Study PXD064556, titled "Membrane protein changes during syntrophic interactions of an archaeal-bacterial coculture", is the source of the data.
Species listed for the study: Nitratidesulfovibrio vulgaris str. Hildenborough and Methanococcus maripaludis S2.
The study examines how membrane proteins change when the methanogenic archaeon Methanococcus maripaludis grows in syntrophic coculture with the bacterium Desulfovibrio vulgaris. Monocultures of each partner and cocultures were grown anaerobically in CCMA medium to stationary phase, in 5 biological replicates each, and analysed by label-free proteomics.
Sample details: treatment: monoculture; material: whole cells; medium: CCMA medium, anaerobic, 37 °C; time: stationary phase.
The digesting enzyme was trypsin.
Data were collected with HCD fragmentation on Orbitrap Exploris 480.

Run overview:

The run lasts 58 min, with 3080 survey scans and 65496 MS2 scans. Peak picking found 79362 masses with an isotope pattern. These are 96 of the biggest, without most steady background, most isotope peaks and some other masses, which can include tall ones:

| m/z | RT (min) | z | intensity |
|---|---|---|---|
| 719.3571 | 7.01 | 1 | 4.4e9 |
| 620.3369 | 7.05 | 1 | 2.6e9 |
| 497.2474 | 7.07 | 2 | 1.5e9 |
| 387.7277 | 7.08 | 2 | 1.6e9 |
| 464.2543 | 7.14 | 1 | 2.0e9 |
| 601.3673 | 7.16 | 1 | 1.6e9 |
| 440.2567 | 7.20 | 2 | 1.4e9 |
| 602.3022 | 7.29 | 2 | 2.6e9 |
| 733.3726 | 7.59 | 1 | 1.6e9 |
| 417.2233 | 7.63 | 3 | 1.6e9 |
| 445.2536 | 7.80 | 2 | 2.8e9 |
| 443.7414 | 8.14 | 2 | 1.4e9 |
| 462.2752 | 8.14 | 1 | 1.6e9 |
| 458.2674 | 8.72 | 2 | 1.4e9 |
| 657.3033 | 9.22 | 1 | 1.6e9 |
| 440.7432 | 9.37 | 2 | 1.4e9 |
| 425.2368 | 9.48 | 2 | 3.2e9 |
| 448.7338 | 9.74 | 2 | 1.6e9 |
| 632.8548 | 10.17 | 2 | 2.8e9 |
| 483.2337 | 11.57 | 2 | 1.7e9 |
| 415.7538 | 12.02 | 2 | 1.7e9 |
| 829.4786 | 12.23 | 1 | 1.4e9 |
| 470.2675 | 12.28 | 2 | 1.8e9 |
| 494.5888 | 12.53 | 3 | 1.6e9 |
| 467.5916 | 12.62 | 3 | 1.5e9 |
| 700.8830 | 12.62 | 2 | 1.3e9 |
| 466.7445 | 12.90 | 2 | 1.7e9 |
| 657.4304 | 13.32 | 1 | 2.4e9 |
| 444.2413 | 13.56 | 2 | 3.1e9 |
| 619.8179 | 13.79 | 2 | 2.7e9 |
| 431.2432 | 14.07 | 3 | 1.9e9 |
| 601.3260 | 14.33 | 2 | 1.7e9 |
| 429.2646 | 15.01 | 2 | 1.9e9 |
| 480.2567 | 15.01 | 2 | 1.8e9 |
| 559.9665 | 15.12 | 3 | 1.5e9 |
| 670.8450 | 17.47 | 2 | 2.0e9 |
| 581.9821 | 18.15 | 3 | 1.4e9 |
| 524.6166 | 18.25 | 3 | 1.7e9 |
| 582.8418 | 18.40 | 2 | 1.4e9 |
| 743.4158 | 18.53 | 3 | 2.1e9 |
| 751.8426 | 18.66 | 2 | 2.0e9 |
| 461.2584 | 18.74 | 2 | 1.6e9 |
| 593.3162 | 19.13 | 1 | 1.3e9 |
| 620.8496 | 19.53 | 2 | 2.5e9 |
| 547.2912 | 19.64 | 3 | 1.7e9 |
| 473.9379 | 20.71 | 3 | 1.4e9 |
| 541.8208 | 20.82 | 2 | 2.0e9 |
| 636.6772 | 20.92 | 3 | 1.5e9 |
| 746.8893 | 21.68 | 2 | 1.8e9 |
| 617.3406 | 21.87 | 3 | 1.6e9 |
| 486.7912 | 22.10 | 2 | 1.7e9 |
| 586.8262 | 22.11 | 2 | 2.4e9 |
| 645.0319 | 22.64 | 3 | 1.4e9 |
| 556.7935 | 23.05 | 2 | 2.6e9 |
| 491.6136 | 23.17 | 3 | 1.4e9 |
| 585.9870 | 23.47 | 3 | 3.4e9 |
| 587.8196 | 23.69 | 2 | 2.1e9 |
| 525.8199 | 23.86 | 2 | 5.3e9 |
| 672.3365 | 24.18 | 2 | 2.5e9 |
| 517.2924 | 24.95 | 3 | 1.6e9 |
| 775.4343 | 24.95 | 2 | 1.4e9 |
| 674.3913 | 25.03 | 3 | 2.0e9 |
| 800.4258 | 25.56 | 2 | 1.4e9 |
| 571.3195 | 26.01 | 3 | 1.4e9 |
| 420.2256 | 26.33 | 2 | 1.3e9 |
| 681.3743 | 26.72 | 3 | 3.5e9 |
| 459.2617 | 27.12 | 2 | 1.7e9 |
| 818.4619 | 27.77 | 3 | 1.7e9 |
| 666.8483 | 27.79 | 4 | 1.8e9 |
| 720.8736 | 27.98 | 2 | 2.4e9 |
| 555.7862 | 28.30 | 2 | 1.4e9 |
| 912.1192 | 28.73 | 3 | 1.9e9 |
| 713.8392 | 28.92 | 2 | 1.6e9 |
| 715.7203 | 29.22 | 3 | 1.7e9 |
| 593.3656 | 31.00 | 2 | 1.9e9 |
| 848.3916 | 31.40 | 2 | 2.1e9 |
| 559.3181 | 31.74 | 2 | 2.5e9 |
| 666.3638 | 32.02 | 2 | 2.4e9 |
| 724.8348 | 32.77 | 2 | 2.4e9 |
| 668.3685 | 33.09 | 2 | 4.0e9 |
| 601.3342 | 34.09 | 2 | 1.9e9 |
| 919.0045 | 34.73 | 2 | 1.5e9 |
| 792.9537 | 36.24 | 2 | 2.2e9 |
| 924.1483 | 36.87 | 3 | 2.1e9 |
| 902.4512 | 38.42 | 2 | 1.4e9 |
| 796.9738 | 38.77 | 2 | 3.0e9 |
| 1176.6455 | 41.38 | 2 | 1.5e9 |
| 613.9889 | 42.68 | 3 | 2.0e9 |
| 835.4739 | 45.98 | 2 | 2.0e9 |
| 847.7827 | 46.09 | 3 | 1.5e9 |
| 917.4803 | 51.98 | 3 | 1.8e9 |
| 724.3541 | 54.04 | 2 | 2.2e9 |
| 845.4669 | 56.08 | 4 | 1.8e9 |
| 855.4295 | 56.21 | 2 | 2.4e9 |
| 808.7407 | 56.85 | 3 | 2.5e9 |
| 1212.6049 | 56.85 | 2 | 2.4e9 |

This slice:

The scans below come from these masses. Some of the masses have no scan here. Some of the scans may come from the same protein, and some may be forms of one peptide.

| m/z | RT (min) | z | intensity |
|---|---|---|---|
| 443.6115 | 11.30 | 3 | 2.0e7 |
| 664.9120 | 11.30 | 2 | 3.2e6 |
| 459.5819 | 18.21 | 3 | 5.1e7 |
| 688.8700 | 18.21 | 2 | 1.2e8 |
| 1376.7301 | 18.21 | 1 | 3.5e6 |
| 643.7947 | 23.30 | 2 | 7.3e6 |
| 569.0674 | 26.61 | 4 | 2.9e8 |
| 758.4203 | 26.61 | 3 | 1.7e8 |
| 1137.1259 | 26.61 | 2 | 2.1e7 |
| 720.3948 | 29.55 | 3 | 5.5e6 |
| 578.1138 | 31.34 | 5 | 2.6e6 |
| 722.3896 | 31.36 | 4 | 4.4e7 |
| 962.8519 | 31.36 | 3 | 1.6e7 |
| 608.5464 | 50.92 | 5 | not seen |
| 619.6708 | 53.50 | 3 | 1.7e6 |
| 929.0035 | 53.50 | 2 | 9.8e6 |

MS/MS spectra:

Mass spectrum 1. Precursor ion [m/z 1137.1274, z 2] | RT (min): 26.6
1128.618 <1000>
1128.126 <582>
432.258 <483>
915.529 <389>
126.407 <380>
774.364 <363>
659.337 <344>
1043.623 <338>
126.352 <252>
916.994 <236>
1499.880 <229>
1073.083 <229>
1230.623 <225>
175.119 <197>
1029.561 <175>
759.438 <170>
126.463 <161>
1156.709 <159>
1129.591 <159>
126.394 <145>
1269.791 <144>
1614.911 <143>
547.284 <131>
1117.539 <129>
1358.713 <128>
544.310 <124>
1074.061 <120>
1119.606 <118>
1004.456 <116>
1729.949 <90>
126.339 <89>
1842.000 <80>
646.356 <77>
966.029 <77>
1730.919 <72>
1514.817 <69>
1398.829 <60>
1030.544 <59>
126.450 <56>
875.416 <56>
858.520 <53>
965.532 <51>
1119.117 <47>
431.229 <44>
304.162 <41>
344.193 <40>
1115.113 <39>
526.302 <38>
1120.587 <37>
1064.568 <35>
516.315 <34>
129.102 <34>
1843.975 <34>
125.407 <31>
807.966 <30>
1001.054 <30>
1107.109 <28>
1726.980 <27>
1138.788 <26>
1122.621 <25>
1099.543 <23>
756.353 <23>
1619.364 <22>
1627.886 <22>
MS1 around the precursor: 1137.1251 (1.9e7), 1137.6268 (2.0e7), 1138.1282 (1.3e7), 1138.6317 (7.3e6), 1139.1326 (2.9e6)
Match: KSGASIDDTELIKGVLVDKER (prob. 99%)
From: Thermosome subunit (groL, A0A2L1CBG1)
Peak annotations:
175.119	y1
304.162	y2
344.193	b4
431.229	b5
432.258	y3
516.315	a6
526.302	b6-H2O
544.310	b6
547.284	y4
646.356	y5
659.337	b7
756.353	b8-H2O
759.438	y6
774.364	b8
807.966	y14^2+
875.416	b9
915.529	y8
965.532	y17^2+
966.029	y17^2+ isotope
1001.054	y18^2+
1004.456	b10
1029.561	y19^2+
1043.623	y9
1064.568	y20-NH3^2+
1073.083	y20^2+
1117.539	b11
1128.126	precursor-H2O^2+
1128.618	precursor-NH3^2+
1156.709	y10
1230.623	b12
1269.791	y11
1358.713	b13
1398.829	y12
1499.880	y13
1514.817	b15
1614.911	y14
1627.886	b16
1729.949	y15
1842.000	b18

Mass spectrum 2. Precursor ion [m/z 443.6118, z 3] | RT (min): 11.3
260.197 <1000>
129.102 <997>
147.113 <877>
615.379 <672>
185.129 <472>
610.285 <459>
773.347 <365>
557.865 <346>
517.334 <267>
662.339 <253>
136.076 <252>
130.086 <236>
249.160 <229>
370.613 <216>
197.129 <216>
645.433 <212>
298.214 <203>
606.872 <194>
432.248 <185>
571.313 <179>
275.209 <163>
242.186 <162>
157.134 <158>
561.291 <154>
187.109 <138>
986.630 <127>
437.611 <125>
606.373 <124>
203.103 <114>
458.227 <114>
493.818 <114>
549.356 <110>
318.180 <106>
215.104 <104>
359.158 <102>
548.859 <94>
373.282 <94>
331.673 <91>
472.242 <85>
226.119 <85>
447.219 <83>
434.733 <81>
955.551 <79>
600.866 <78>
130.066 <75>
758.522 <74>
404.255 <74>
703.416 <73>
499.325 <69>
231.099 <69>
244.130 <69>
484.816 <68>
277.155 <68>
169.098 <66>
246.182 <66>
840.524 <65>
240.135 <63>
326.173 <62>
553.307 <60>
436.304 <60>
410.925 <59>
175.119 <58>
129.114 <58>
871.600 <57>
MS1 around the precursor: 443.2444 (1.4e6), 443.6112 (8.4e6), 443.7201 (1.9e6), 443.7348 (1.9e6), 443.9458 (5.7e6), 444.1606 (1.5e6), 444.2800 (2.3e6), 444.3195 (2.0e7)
Match: VDKDLIKIEKK (prob. 99%)
From: Thermosome subunit (groL, A0A2L1CBG1)
Peak annotations:
129.102	y1-H2O
130.086	y1-NH3
147.113	y1
187.109	a2
215.104	b2
242.186	internal IK
244.130	internal DK
275.209	y2
277.155	b5-H2O^2+
326.173	b3-NH3
359.158	internal DKD
404.255	y3
436.304	y7^2+
437.611	precursor-H2O^3+
458.227	b4
472.242	internal DKDL
484.816	y8-H2O^2+
493.818	y8^2+
499.325	y4-H2O
517.334	y4
548.859	y9-H2O^2+
549.356	y9-NH3^2+
553.307	b5-H2O
557.865	y9^2+
571.313	b5
606.373	y10-H2O^2+
606.872	y10-NH3^2+
615.379	y10^2+
645.433	y5
758.522	y6
871.600	y7
986.630	y8
Probable co-eluting peptide: IYYENGK, 2+, precursor 443.72. Ions: y3 318.180, y4 447.219, y5 610.285, y6 773.347

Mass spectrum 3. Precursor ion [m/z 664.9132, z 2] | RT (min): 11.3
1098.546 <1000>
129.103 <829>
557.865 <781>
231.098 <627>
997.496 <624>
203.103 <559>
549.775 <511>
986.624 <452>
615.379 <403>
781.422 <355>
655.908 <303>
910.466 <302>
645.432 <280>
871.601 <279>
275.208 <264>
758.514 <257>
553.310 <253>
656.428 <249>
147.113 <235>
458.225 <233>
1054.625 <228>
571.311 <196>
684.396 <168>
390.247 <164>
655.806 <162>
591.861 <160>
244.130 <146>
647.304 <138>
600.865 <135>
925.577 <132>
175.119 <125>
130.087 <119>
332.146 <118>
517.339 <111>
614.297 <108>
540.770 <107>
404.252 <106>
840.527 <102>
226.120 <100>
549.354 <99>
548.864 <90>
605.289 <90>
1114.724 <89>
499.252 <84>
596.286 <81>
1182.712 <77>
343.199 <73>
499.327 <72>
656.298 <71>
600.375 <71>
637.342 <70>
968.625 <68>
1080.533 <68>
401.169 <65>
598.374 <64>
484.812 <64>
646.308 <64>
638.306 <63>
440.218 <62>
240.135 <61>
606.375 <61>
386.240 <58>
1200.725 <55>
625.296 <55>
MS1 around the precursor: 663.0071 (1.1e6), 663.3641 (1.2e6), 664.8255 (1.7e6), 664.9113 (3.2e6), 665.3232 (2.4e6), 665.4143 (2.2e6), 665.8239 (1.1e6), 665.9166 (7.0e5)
Same neutral mass as scan 2, in a different charge state and at about the same time. Shared peaks include that scan's y3, y4, y5, y6, y7, y8, y9^2+ and y10^2+.
Match: VDKDLIKIEKK (prob. 99%)
From: Thermosome subunit (groL, A0A2L1CBG1)
Peak annotations:
129.103	y1-H2O
130.087	y1-NH3
147.113	y1
244.130	internal DK
275.208	y2
343.199	b3
386.240	y3-H2O
404.252	y3
440.218	b4-H2O
458.225	b4
484.812	y8-H2O^2+
499.327	y4-H2O
517.339	y4
548.864	y9-H2O^2+
549.354	y9-NH3^2+
557.865	y9^2+
571.311	b5
591.861	b10^2+
606.375	y10-H2O^2+
615.379	y10^2+
645.432	y5
655.908	precursor-H2O^2+
684.396	b6
758.514	y6
871.601	y7
925.577	b8
968.625	y8-H2O
986.624	y8
1054.625	b9
1114.724	y9
1182.712	b10
Probable co-eluting peptide: TETSEDLYSKR, 2+, precursor 664.82. Ions: y1 175.119, b2 231.098, b3 332.146, y3 390.247, y4 553.310, y6 781.422, y7 910.466, y8 997.496, y9 1098.546

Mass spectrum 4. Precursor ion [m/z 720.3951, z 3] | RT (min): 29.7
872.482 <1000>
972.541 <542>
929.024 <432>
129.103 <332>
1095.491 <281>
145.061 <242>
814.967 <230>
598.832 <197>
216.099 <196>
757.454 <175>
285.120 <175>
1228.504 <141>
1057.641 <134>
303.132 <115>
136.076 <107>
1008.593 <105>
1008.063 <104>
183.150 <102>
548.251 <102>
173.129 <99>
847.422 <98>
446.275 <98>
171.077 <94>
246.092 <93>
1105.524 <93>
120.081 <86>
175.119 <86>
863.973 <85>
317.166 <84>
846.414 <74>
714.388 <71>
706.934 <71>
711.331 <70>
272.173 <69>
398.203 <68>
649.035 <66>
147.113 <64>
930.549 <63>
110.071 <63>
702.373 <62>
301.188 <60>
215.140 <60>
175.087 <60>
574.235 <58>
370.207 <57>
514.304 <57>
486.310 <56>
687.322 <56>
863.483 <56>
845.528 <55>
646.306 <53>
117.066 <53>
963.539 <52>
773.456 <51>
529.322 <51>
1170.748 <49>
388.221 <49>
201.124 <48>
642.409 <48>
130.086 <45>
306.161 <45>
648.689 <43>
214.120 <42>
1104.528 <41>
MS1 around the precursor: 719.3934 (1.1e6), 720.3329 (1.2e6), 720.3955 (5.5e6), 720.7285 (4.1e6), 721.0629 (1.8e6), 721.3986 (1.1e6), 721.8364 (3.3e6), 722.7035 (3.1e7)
Match: SGASIDDTELIKGVLVDK[Methyl]ER (prob. 60%); else SGASIDDTELIKGVLVDKE[Methyl]R (prob. 25%)
Localization is not certain.
From: Thermosome subunit (groL, A0A2L1CBG1)
Peak annotations (first sequence):
117.066	a2
145.061	b2
173.129	internal SI-CO
175.119	y1
201.124	internal SI
216.099	b3
285.120	b4-H2O
303.132	b4
398.203	b5-H2O
446.275	y3
529.322	y9^2+
642.409	y11^2+
706.934	y12^2+
714.388	precursor-H2O^3+
757.454	y13^2+
773.456	y6
814.967	y14^2+
863.483	y15-H2O^2+
863.973	y15-NH3^2+
872.482	y15^2+
929.024	y16^2+
963.539	y17-H2O^2+
972.541	y17^2+
1008.063	y18^2+
1057.641	y9

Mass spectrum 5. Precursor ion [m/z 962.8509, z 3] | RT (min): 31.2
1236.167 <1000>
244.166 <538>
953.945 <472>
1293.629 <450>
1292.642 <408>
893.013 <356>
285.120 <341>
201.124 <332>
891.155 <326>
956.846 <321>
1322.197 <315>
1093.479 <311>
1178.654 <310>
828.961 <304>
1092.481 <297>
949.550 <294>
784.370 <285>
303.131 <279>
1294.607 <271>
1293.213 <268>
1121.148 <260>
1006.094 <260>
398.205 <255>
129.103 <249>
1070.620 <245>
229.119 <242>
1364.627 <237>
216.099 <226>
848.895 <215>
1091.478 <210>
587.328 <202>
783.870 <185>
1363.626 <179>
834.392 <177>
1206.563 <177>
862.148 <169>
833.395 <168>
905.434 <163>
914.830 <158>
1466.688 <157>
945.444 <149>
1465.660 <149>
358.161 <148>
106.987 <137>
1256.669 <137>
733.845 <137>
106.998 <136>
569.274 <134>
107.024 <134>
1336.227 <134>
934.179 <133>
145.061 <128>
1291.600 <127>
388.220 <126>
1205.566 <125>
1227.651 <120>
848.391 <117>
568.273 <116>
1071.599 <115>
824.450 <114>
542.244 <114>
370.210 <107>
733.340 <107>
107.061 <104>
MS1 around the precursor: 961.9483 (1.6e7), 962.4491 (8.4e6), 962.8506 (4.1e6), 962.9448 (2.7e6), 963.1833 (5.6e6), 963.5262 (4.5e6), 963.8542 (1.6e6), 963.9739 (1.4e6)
Match: SGASIDDTELIKGVLVDKERVSAQMPK (prob. 99%)
From: Thermosome subunit (groL, A0A2L1CBG1)
Peak annotations:
129.103	y1-H2O
145.061	b2
201.124	internal SI
216.099	b3
229.119	internal ID
244.166	y2
285.120	b4-H2O
303.131	b4
398.205	b5-H2O
587.328	y10^2+
828.961	y15^2+
891.155	y24^3+
893.013	y16^2+
914.830	y25^3+
949.550	y17^2+
956.846	precursor-H2O^3+
1006.094	y18^2+
1070.620	y19^2+
1121.148	y20^2+
1178.654	y21^2+
1227.651	y22-NH3^2+
1236.167	y22^2+
1256.669	b24^2+
1322.197	b25^2+
1336.227	y24^2+

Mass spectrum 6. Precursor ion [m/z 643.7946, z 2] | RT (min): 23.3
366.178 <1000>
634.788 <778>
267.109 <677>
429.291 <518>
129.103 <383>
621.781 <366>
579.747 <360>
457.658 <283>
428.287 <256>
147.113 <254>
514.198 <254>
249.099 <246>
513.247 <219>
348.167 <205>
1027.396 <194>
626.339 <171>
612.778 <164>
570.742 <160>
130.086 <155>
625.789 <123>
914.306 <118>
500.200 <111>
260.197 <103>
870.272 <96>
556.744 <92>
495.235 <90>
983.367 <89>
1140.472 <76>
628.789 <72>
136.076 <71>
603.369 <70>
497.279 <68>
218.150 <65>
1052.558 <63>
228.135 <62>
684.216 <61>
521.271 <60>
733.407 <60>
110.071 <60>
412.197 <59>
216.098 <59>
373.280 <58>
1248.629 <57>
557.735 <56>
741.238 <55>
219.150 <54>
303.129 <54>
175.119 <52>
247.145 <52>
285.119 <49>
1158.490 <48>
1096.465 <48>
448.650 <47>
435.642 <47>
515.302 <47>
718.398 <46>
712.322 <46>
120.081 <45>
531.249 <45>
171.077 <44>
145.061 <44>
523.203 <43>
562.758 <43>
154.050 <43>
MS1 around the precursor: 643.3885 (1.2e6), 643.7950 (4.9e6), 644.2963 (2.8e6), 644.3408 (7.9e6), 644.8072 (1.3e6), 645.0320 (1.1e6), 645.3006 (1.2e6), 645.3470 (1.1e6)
Compared with scan 5, the neutral mass is about 1599.96 Da lighter. Shared peaks include that scan's b2, b3 and b4.
Match: SGASIDDTELIK and a calcium ion in place of two protons (+37.947 Da), position not fixed by the fragments (prob. 90%)
From: Thermosome subunit (groL, A0A2L1CBG1)
Peak annotations:
129.103	y1-H2O
130.086	y1-NH3
145.061	b2
147.113	y1
216.098	b3
260.197	y2
285.119	b4-H2O
303.129	b4
373.280	y3
562.758	y10-H2O^2+
603.369	y5
634.788	precursor-H2O^2+
684.216	b7
718.398	y6
914.306	b9
1027.396	b10
1140.472	b11

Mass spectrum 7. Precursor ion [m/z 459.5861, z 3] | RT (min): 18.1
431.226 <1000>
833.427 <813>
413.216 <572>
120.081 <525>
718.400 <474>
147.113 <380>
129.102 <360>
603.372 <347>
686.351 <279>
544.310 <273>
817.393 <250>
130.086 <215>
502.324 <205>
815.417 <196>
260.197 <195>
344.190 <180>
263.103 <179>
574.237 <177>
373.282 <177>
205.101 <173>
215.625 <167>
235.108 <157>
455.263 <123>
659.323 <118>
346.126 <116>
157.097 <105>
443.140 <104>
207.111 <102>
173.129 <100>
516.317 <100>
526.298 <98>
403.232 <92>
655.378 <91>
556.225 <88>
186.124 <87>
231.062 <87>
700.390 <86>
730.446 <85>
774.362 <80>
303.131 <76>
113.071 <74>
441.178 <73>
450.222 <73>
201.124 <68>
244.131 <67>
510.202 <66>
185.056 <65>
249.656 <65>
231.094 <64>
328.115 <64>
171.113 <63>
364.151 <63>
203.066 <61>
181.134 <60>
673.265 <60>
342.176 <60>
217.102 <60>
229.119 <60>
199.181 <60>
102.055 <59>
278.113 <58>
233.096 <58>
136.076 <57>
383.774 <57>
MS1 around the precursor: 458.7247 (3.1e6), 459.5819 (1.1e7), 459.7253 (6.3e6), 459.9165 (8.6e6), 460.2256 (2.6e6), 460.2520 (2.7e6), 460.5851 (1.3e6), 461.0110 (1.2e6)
Compared with scan 1, this peptide measures about 896.50 Da lighter. The peaks in common include that scan's b4, b5, b6 and b8. Shifted by that mass: scan 1's y10 to 260.197 (y2 here), y11 to 373.282 (y3 here), y12 to 502.324 (y4 here), y13 to 603.372 (y5 here), y14 to 718.400 (y6 here).
Match: KSGASIDDTELIK (prob. 90%)
From: Thermosome subunit (groL, A0A2L1CBG1)
Peak annotations:
102.055	imm E
129.102	y1-H2O
130.086	y1-NH3
147.113	y1
173.129	internal SI-CO
201.124	internal SI
203.066	internal DD-CO
207.111	b5-H2O^2+
229.119	internal ID
231.062	internal DD
260.197	y2
303.131	internal SGAS
328.115	internal DTE-H2O
344.190	b4
346.126	internal DTE
373.282	y3
403.232	a5
413.216	b5-H2O
431.226	b5
502.324	y4
516.317	a6
526.298	b6-H2O
544.310	b6
603.372	y5
700.390	y6-H2O
718.400	y6
774.362	b8
815.417	y7-H2O
833.427	y7

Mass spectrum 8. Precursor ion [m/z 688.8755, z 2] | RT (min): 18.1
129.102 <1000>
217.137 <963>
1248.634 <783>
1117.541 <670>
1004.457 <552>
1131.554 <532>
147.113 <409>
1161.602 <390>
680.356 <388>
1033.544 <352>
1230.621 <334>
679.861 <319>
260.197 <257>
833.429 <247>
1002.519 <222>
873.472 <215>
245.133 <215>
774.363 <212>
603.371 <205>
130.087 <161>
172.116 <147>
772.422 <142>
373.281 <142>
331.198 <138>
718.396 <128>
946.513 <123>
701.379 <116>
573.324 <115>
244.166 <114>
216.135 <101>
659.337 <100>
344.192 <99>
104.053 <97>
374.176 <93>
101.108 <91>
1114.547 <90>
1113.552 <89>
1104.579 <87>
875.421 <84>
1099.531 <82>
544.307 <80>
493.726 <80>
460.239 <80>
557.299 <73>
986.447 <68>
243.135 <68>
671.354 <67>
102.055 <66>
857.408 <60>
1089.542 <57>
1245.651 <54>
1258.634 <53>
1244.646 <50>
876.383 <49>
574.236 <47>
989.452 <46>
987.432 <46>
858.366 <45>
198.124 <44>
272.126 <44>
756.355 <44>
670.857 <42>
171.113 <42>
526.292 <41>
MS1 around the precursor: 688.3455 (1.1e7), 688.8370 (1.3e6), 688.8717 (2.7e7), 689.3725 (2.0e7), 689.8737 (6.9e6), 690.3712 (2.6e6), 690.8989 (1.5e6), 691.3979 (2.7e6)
Same neutral mass as scan 7, at another charge and at about the same time. The peaks in common include that scan's b6, b8, y1, y2, y3, y5, y6 and y7.
Match: KSGASIDDTELIK (prob. 90%)
From: Thermosome subunit (groL, A0A2L1CBG1)
Peak annotations:
101.108	a1
102.055	imm E
129.102	y1-H2O
130.087	y1-NH3
147.113	y1
198.124	b2-H2O
216.135	b2
243.135	internal EL
260.197	y2
344.192	b4
373.281	y3
493.726	b10-H2O^2+
544.307	b6
603.371	y5
659.337	b7
679.861	precursor-H2O^2+
680.356	precursor-NH3^2+
701.379	y6-NH3
718.396	y6
756.355	b8-H2O
774.363	b8
833.429	y7
857.408	b9-H2O
875.421	b9
946.513	y8
986.447	b10-H2O
987.432	b10-NH3
1004.457	b10
1033.544	y9
1089.542	a11
1099.531	b11-H2O
1104.579	y10
1117.541	b11
1161.602	y11
1230.621	b12
1248.634	y12
Probable co-eluting peptide: MIEETAQIESPK, 2+, precursor 688.34. Ions: y2 244.166, b2 245.133, y3 331.198, b3 374.176, y4 460.239, y5 573.324, y7 772.422, y8 873.472, y9 1002.519, y10 1131.554, y11 1244.646

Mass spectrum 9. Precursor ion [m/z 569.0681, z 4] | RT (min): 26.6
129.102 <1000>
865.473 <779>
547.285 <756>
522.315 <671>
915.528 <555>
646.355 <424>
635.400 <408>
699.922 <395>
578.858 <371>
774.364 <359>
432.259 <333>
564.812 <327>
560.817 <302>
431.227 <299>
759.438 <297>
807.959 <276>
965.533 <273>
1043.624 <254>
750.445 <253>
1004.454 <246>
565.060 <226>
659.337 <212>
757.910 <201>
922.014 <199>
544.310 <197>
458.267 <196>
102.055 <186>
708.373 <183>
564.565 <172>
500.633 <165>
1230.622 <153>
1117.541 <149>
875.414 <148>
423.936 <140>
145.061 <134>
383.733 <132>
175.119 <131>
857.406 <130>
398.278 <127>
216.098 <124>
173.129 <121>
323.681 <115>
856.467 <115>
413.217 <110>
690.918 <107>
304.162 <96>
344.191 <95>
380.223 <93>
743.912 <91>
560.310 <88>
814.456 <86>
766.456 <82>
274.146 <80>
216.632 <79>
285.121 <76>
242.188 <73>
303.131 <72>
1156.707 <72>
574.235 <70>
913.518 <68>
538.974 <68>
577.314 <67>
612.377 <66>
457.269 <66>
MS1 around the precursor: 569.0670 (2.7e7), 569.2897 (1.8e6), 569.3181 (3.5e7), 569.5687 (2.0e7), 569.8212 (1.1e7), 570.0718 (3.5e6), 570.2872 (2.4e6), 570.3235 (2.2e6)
The same neutral mass as scan 1, in a different charge state and at about the same time. Recurring here: that scan's y4, y5, y6, y8, y9, y10, y14^2+ and y17^2+.
Match: KSGASIDDTELIKGVLVDKER (prob. 99%)
From: Thermosome subunit (groL, A0A2L1CBG1)
Peak annotations:
102.055	imm E
145.061	internal SG
175.119	y1
216.098	internal SGA
216.632	y3^2+
242.188	internal IK
274.146	y4^2+
303.131	internal SGAS
304.162	y2
323.681	y5^2+
344.191	b4
380.223	y6^2+
398.278	internal IKGV
413.217	b5-H2O
423.936	y11^3+
431.227	b5
432.259	y3
457.269	internal TELI
458.267	y8^2+
500.633	y13^3+
522.315	y9^2+
538.974	y14^3+
544.310	b6
547.285	y4
564.565	precursor-H2O^4+
564.812	precursor-NH3^4+
565.060	precursor-NH3^4+ isotope
577.314	y15^3+
578.858	y10^2+
635.400	y11^2+
646.355	y5
659.337	b7
690.918	y12-H2O^2+
699.922	y12^2+
708.373	b14^2+
750.445	y13^2+
757.910	b15^2+
759.438	y6
774.364	b8
807.959	y14^2+
814.456	b16^2+
856.467	y15-H2O^2+
857.406	b9-H2O
865.473	y15^2+
875.414	b9
915.528	y8
922.014	y16^2+
965.533	y17^2+
1004.454	b10
1043.624	y9
1117.541	b11
1156.707	y10
1230.622	b12

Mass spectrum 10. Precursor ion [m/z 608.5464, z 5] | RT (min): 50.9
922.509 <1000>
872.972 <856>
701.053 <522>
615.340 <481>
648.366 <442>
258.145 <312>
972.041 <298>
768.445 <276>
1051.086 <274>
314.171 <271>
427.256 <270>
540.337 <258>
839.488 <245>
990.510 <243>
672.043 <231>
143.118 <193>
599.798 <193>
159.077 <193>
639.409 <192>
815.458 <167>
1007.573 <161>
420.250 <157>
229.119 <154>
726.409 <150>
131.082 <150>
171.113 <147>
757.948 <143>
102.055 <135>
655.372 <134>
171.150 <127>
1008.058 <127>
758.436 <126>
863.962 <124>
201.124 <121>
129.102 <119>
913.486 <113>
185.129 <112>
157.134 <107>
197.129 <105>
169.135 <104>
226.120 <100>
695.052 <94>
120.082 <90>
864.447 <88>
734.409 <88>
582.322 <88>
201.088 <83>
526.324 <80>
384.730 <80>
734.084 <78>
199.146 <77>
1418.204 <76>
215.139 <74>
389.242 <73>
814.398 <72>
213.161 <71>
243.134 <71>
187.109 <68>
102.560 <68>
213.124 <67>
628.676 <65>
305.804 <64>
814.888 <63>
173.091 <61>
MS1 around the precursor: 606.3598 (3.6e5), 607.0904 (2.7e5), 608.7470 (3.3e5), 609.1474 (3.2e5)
Match: LAEIIVEAVSAVVDDEGKVDKDLIKIEK (prob. 99%)
From: Thermosome subunit (groL, A0A2L1CBG1)
Peak annotations:
102.055	imm E
129.102	y1-H2O
131.082	internal SA-CO
143.118	internal AV-CO
157.134	a2
159.077	internal SA
171.113	internal AV
171.150	internal VV-CO
173.091	internal AE-CO
185.129	b2
187.109	internal VS
199.146	internal VV
201.088	internal AE
201.124	internal VE-CO
213.161	internal IV
215.139	internal EI-CO
229.119	internal VE
243.134	internal EI
258.145	y2-H2O
314.171	b3
389.242	y3
427.256	b4
540.337	b5
582.322	y15^3+
615.340	y16^3+
639.409	b6
648.366	y17^3+
672.043	y18^3+
701.053	y19^3+
734.084	y20^3+
757.948	y13^2+
768.445	b7
815.458	y14^2+
839.488	b8
863.962	y15-H2O^2+
872.972	y15^2+
922.509	y16^2+
972.041	y17^2+
1007.573	y18^2+
1051.086	y19^2+

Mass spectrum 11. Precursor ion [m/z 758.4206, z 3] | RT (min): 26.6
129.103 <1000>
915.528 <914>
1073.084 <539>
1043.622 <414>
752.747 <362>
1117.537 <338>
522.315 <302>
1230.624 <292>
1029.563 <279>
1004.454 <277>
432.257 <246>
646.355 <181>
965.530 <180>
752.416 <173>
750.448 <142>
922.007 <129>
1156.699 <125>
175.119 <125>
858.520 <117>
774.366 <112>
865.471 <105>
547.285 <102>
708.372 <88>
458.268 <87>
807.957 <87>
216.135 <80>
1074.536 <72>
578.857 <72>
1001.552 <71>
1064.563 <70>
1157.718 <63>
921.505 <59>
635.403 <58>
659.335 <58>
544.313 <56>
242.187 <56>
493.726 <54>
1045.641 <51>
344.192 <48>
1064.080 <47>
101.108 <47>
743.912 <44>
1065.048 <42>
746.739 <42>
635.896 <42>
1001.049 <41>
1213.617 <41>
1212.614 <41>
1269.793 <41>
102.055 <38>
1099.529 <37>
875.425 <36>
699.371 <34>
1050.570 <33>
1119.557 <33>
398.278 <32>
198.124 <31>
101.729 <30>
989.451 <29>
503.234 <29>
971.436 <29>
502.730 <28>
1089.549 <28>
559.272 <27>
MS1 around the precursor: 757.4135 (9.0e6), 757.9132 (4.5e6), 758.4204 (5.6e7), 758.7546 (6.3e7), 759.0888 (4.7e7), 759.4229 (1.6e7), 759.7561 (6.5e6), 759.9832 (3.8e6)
The same neutral mass as scan 1, at another charge and at about the same time. Shared peaks include scan 1's y9, y10, y11, y14^2+, y17^2+, y18^2+, y19^2+ and y20^2+.
Match: KSGASIDDTELIKGVLVDKER (prob. 99%)
From: Thermosome subunit (groL, A0A2L1CBG1)
Peak annotations:
101.108	a1
102.055	imm E
175.119	y1
198.124	b2-H2O
216.135	b2
242.187	internal IK
344.192	b4
398.278	internal IKGV
432.257	y3
458.268	y8^2+
493.726	b10-H2O^2+
502.730	b10^2+
503.234	b10^2+ isotope
522.315	y9^2+
544.313	b6
547.285	y4
559.272	b11^2+
578.857	y10^2+
635.403	y11^2+
646.355	y5
659.335	b7
699.371	b14-H2O^2+
708.372	b14^2+
750.448	y13^2+
752.416	precursor-H2O^3+
752.747	precursor-NH3^3+
774.366	b8
807.957	y14^2+
865.471	y15^2+
915.528	y8
921.505	b18^2+
922.007	y16^2+
965.530	y17^2+
1001.049	y18^2+
1001.552	y18^2+ isotope
1004.454	b10
1029.563	y19^2+
1043.622	y9
1064.080	y20-H2O^2+
1064.563	y20-NH3^2+
1073.084	y20^2+
1089.549	a11
1099.529	b11-H2O
1117.537	b11
1156.699	y10
1212.614	b12-H2O
1213.617	b12-H2O isotope
1230.624	b12
1269.793	y11

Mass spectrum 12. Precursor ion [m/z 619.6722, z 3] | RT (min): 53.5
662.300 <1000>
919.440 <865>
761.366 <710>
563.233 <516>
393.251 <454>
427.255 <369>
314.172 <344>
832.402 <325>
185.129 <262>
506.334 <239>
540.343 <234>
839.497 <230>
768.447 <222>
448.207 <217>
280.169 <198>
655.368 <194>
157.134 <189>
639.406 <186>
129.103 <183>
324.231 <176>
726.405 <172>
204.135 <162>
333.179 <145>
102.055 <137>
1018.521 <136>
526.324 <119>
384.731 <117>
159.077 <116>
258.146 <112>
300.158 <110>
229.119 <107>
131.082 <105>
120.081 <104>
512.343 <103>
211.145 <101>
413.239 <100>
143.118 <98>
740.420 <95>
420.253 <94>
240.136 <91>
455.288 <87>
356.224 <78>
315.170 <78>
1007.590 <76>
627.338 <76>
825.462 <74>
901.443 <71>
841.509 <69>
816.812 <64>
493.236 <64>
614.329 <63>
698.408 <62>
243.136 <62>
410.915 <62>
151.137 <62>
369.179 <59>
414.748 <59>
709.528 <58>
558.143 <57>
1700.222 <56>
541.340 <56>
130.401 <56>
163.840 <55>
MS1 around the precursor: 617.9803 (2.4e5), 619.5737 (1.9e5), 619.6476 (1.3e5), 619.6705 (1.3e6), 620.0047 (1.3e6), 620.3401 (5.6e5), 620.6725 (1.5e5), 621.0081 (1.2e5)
Compared with scan 10, this peptide measures about 1181.70 Da lighter. Recurring here: scan 10's b2, b3, b4, b5, b6, b7 and b8.
Match: LAEIIVEAVSAVVDDEGK (prob. 99%)
From: Thermosome subunit (groL, A0A2L1CBG1)
Peak annotations:
102.055	imm E
129.103	y1-H2O
131.082	internal SA-CO
157.134	a2
159.077	internal SA
185.129	b2
204.135	y2
229.119	internal VE
240.136	internal AVS-H2O
243.136	internal EI
258.146	internal AVS
300.158	internal VEA
314.172	b3
315.170	y3-H2O
333.179	y3
413.239	internal IVEA
427.255	b4
448.207	y4
455.288	internal EIIV
512.343	a5
540.343	b5
563.233	y5
639.406	b6
662.300	y6
761.366	y7
768.447	b7
832.402	y8
839.497	b8
901.443	y9-H2O
919.440	y9
1007.590	b10-H2O
1018.521	y10

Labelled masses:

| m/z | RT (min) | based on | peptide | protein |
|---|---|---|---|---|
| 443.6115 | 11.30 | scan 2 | VDKDLIKIEKK | groL |
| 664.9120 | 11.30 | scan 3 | VDKDLIKIEKK | groL |
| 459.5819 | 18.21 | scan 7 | KSGASIDDTELIK | groL |
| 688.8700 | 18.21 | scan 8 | KSGASIDDTELIK | groL |
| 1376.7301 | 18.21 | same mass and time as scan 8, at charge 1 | KSGASIDDTELIK | groL |
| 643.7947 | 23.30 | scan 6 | SGASIDDTELIK and a calcium ion in place of two protons (+37.947 Da), position not fixed by the fragments | groL |
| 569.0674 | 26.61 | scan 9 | KSGASIDDTELIKGVLVDKER | groL |
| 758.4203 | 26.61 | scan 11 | KSGASIDDTELIKGVLVDKER | groL |
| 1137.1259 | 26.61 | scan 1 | KSGASIDDTELIKGVLVDKER | groL |
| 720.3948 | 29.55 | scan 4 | SGASIDDTELIKGVLVDK[Methyl]ER (site uncertain) | groL |
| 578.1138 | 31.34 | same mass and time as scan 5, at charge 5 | SGASIDDTELIKGVLVDKERVSAQMPK | groL |
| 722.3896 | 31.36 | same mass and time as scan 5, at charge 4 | SGASIDDTELIKGVLVDKERVSAQMPK | groL |
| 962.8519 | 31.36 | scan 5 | SGASIDDTELIKGVLVDKERVSAQMPK | groL |
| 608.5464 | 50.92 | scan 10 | LAEIIVEAVSAVVDDEGKVDKDLIKIEK | groL |
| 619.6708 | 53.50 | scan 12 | LAEIIVEAVSAVVDDEGK | groL |
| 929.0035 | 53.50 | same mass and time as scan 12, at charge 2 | LAEIIVEAVSAVVDDEGK | groL |

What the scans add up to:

- Scans 1, 2, 3, 4, 5, 6, 7, 8, 9, 10, 11 and 12: 8 peptides of Thermosome subunit (groL, A0A2L1CBG1). These scans cover residues 170-225 of its 543 residues.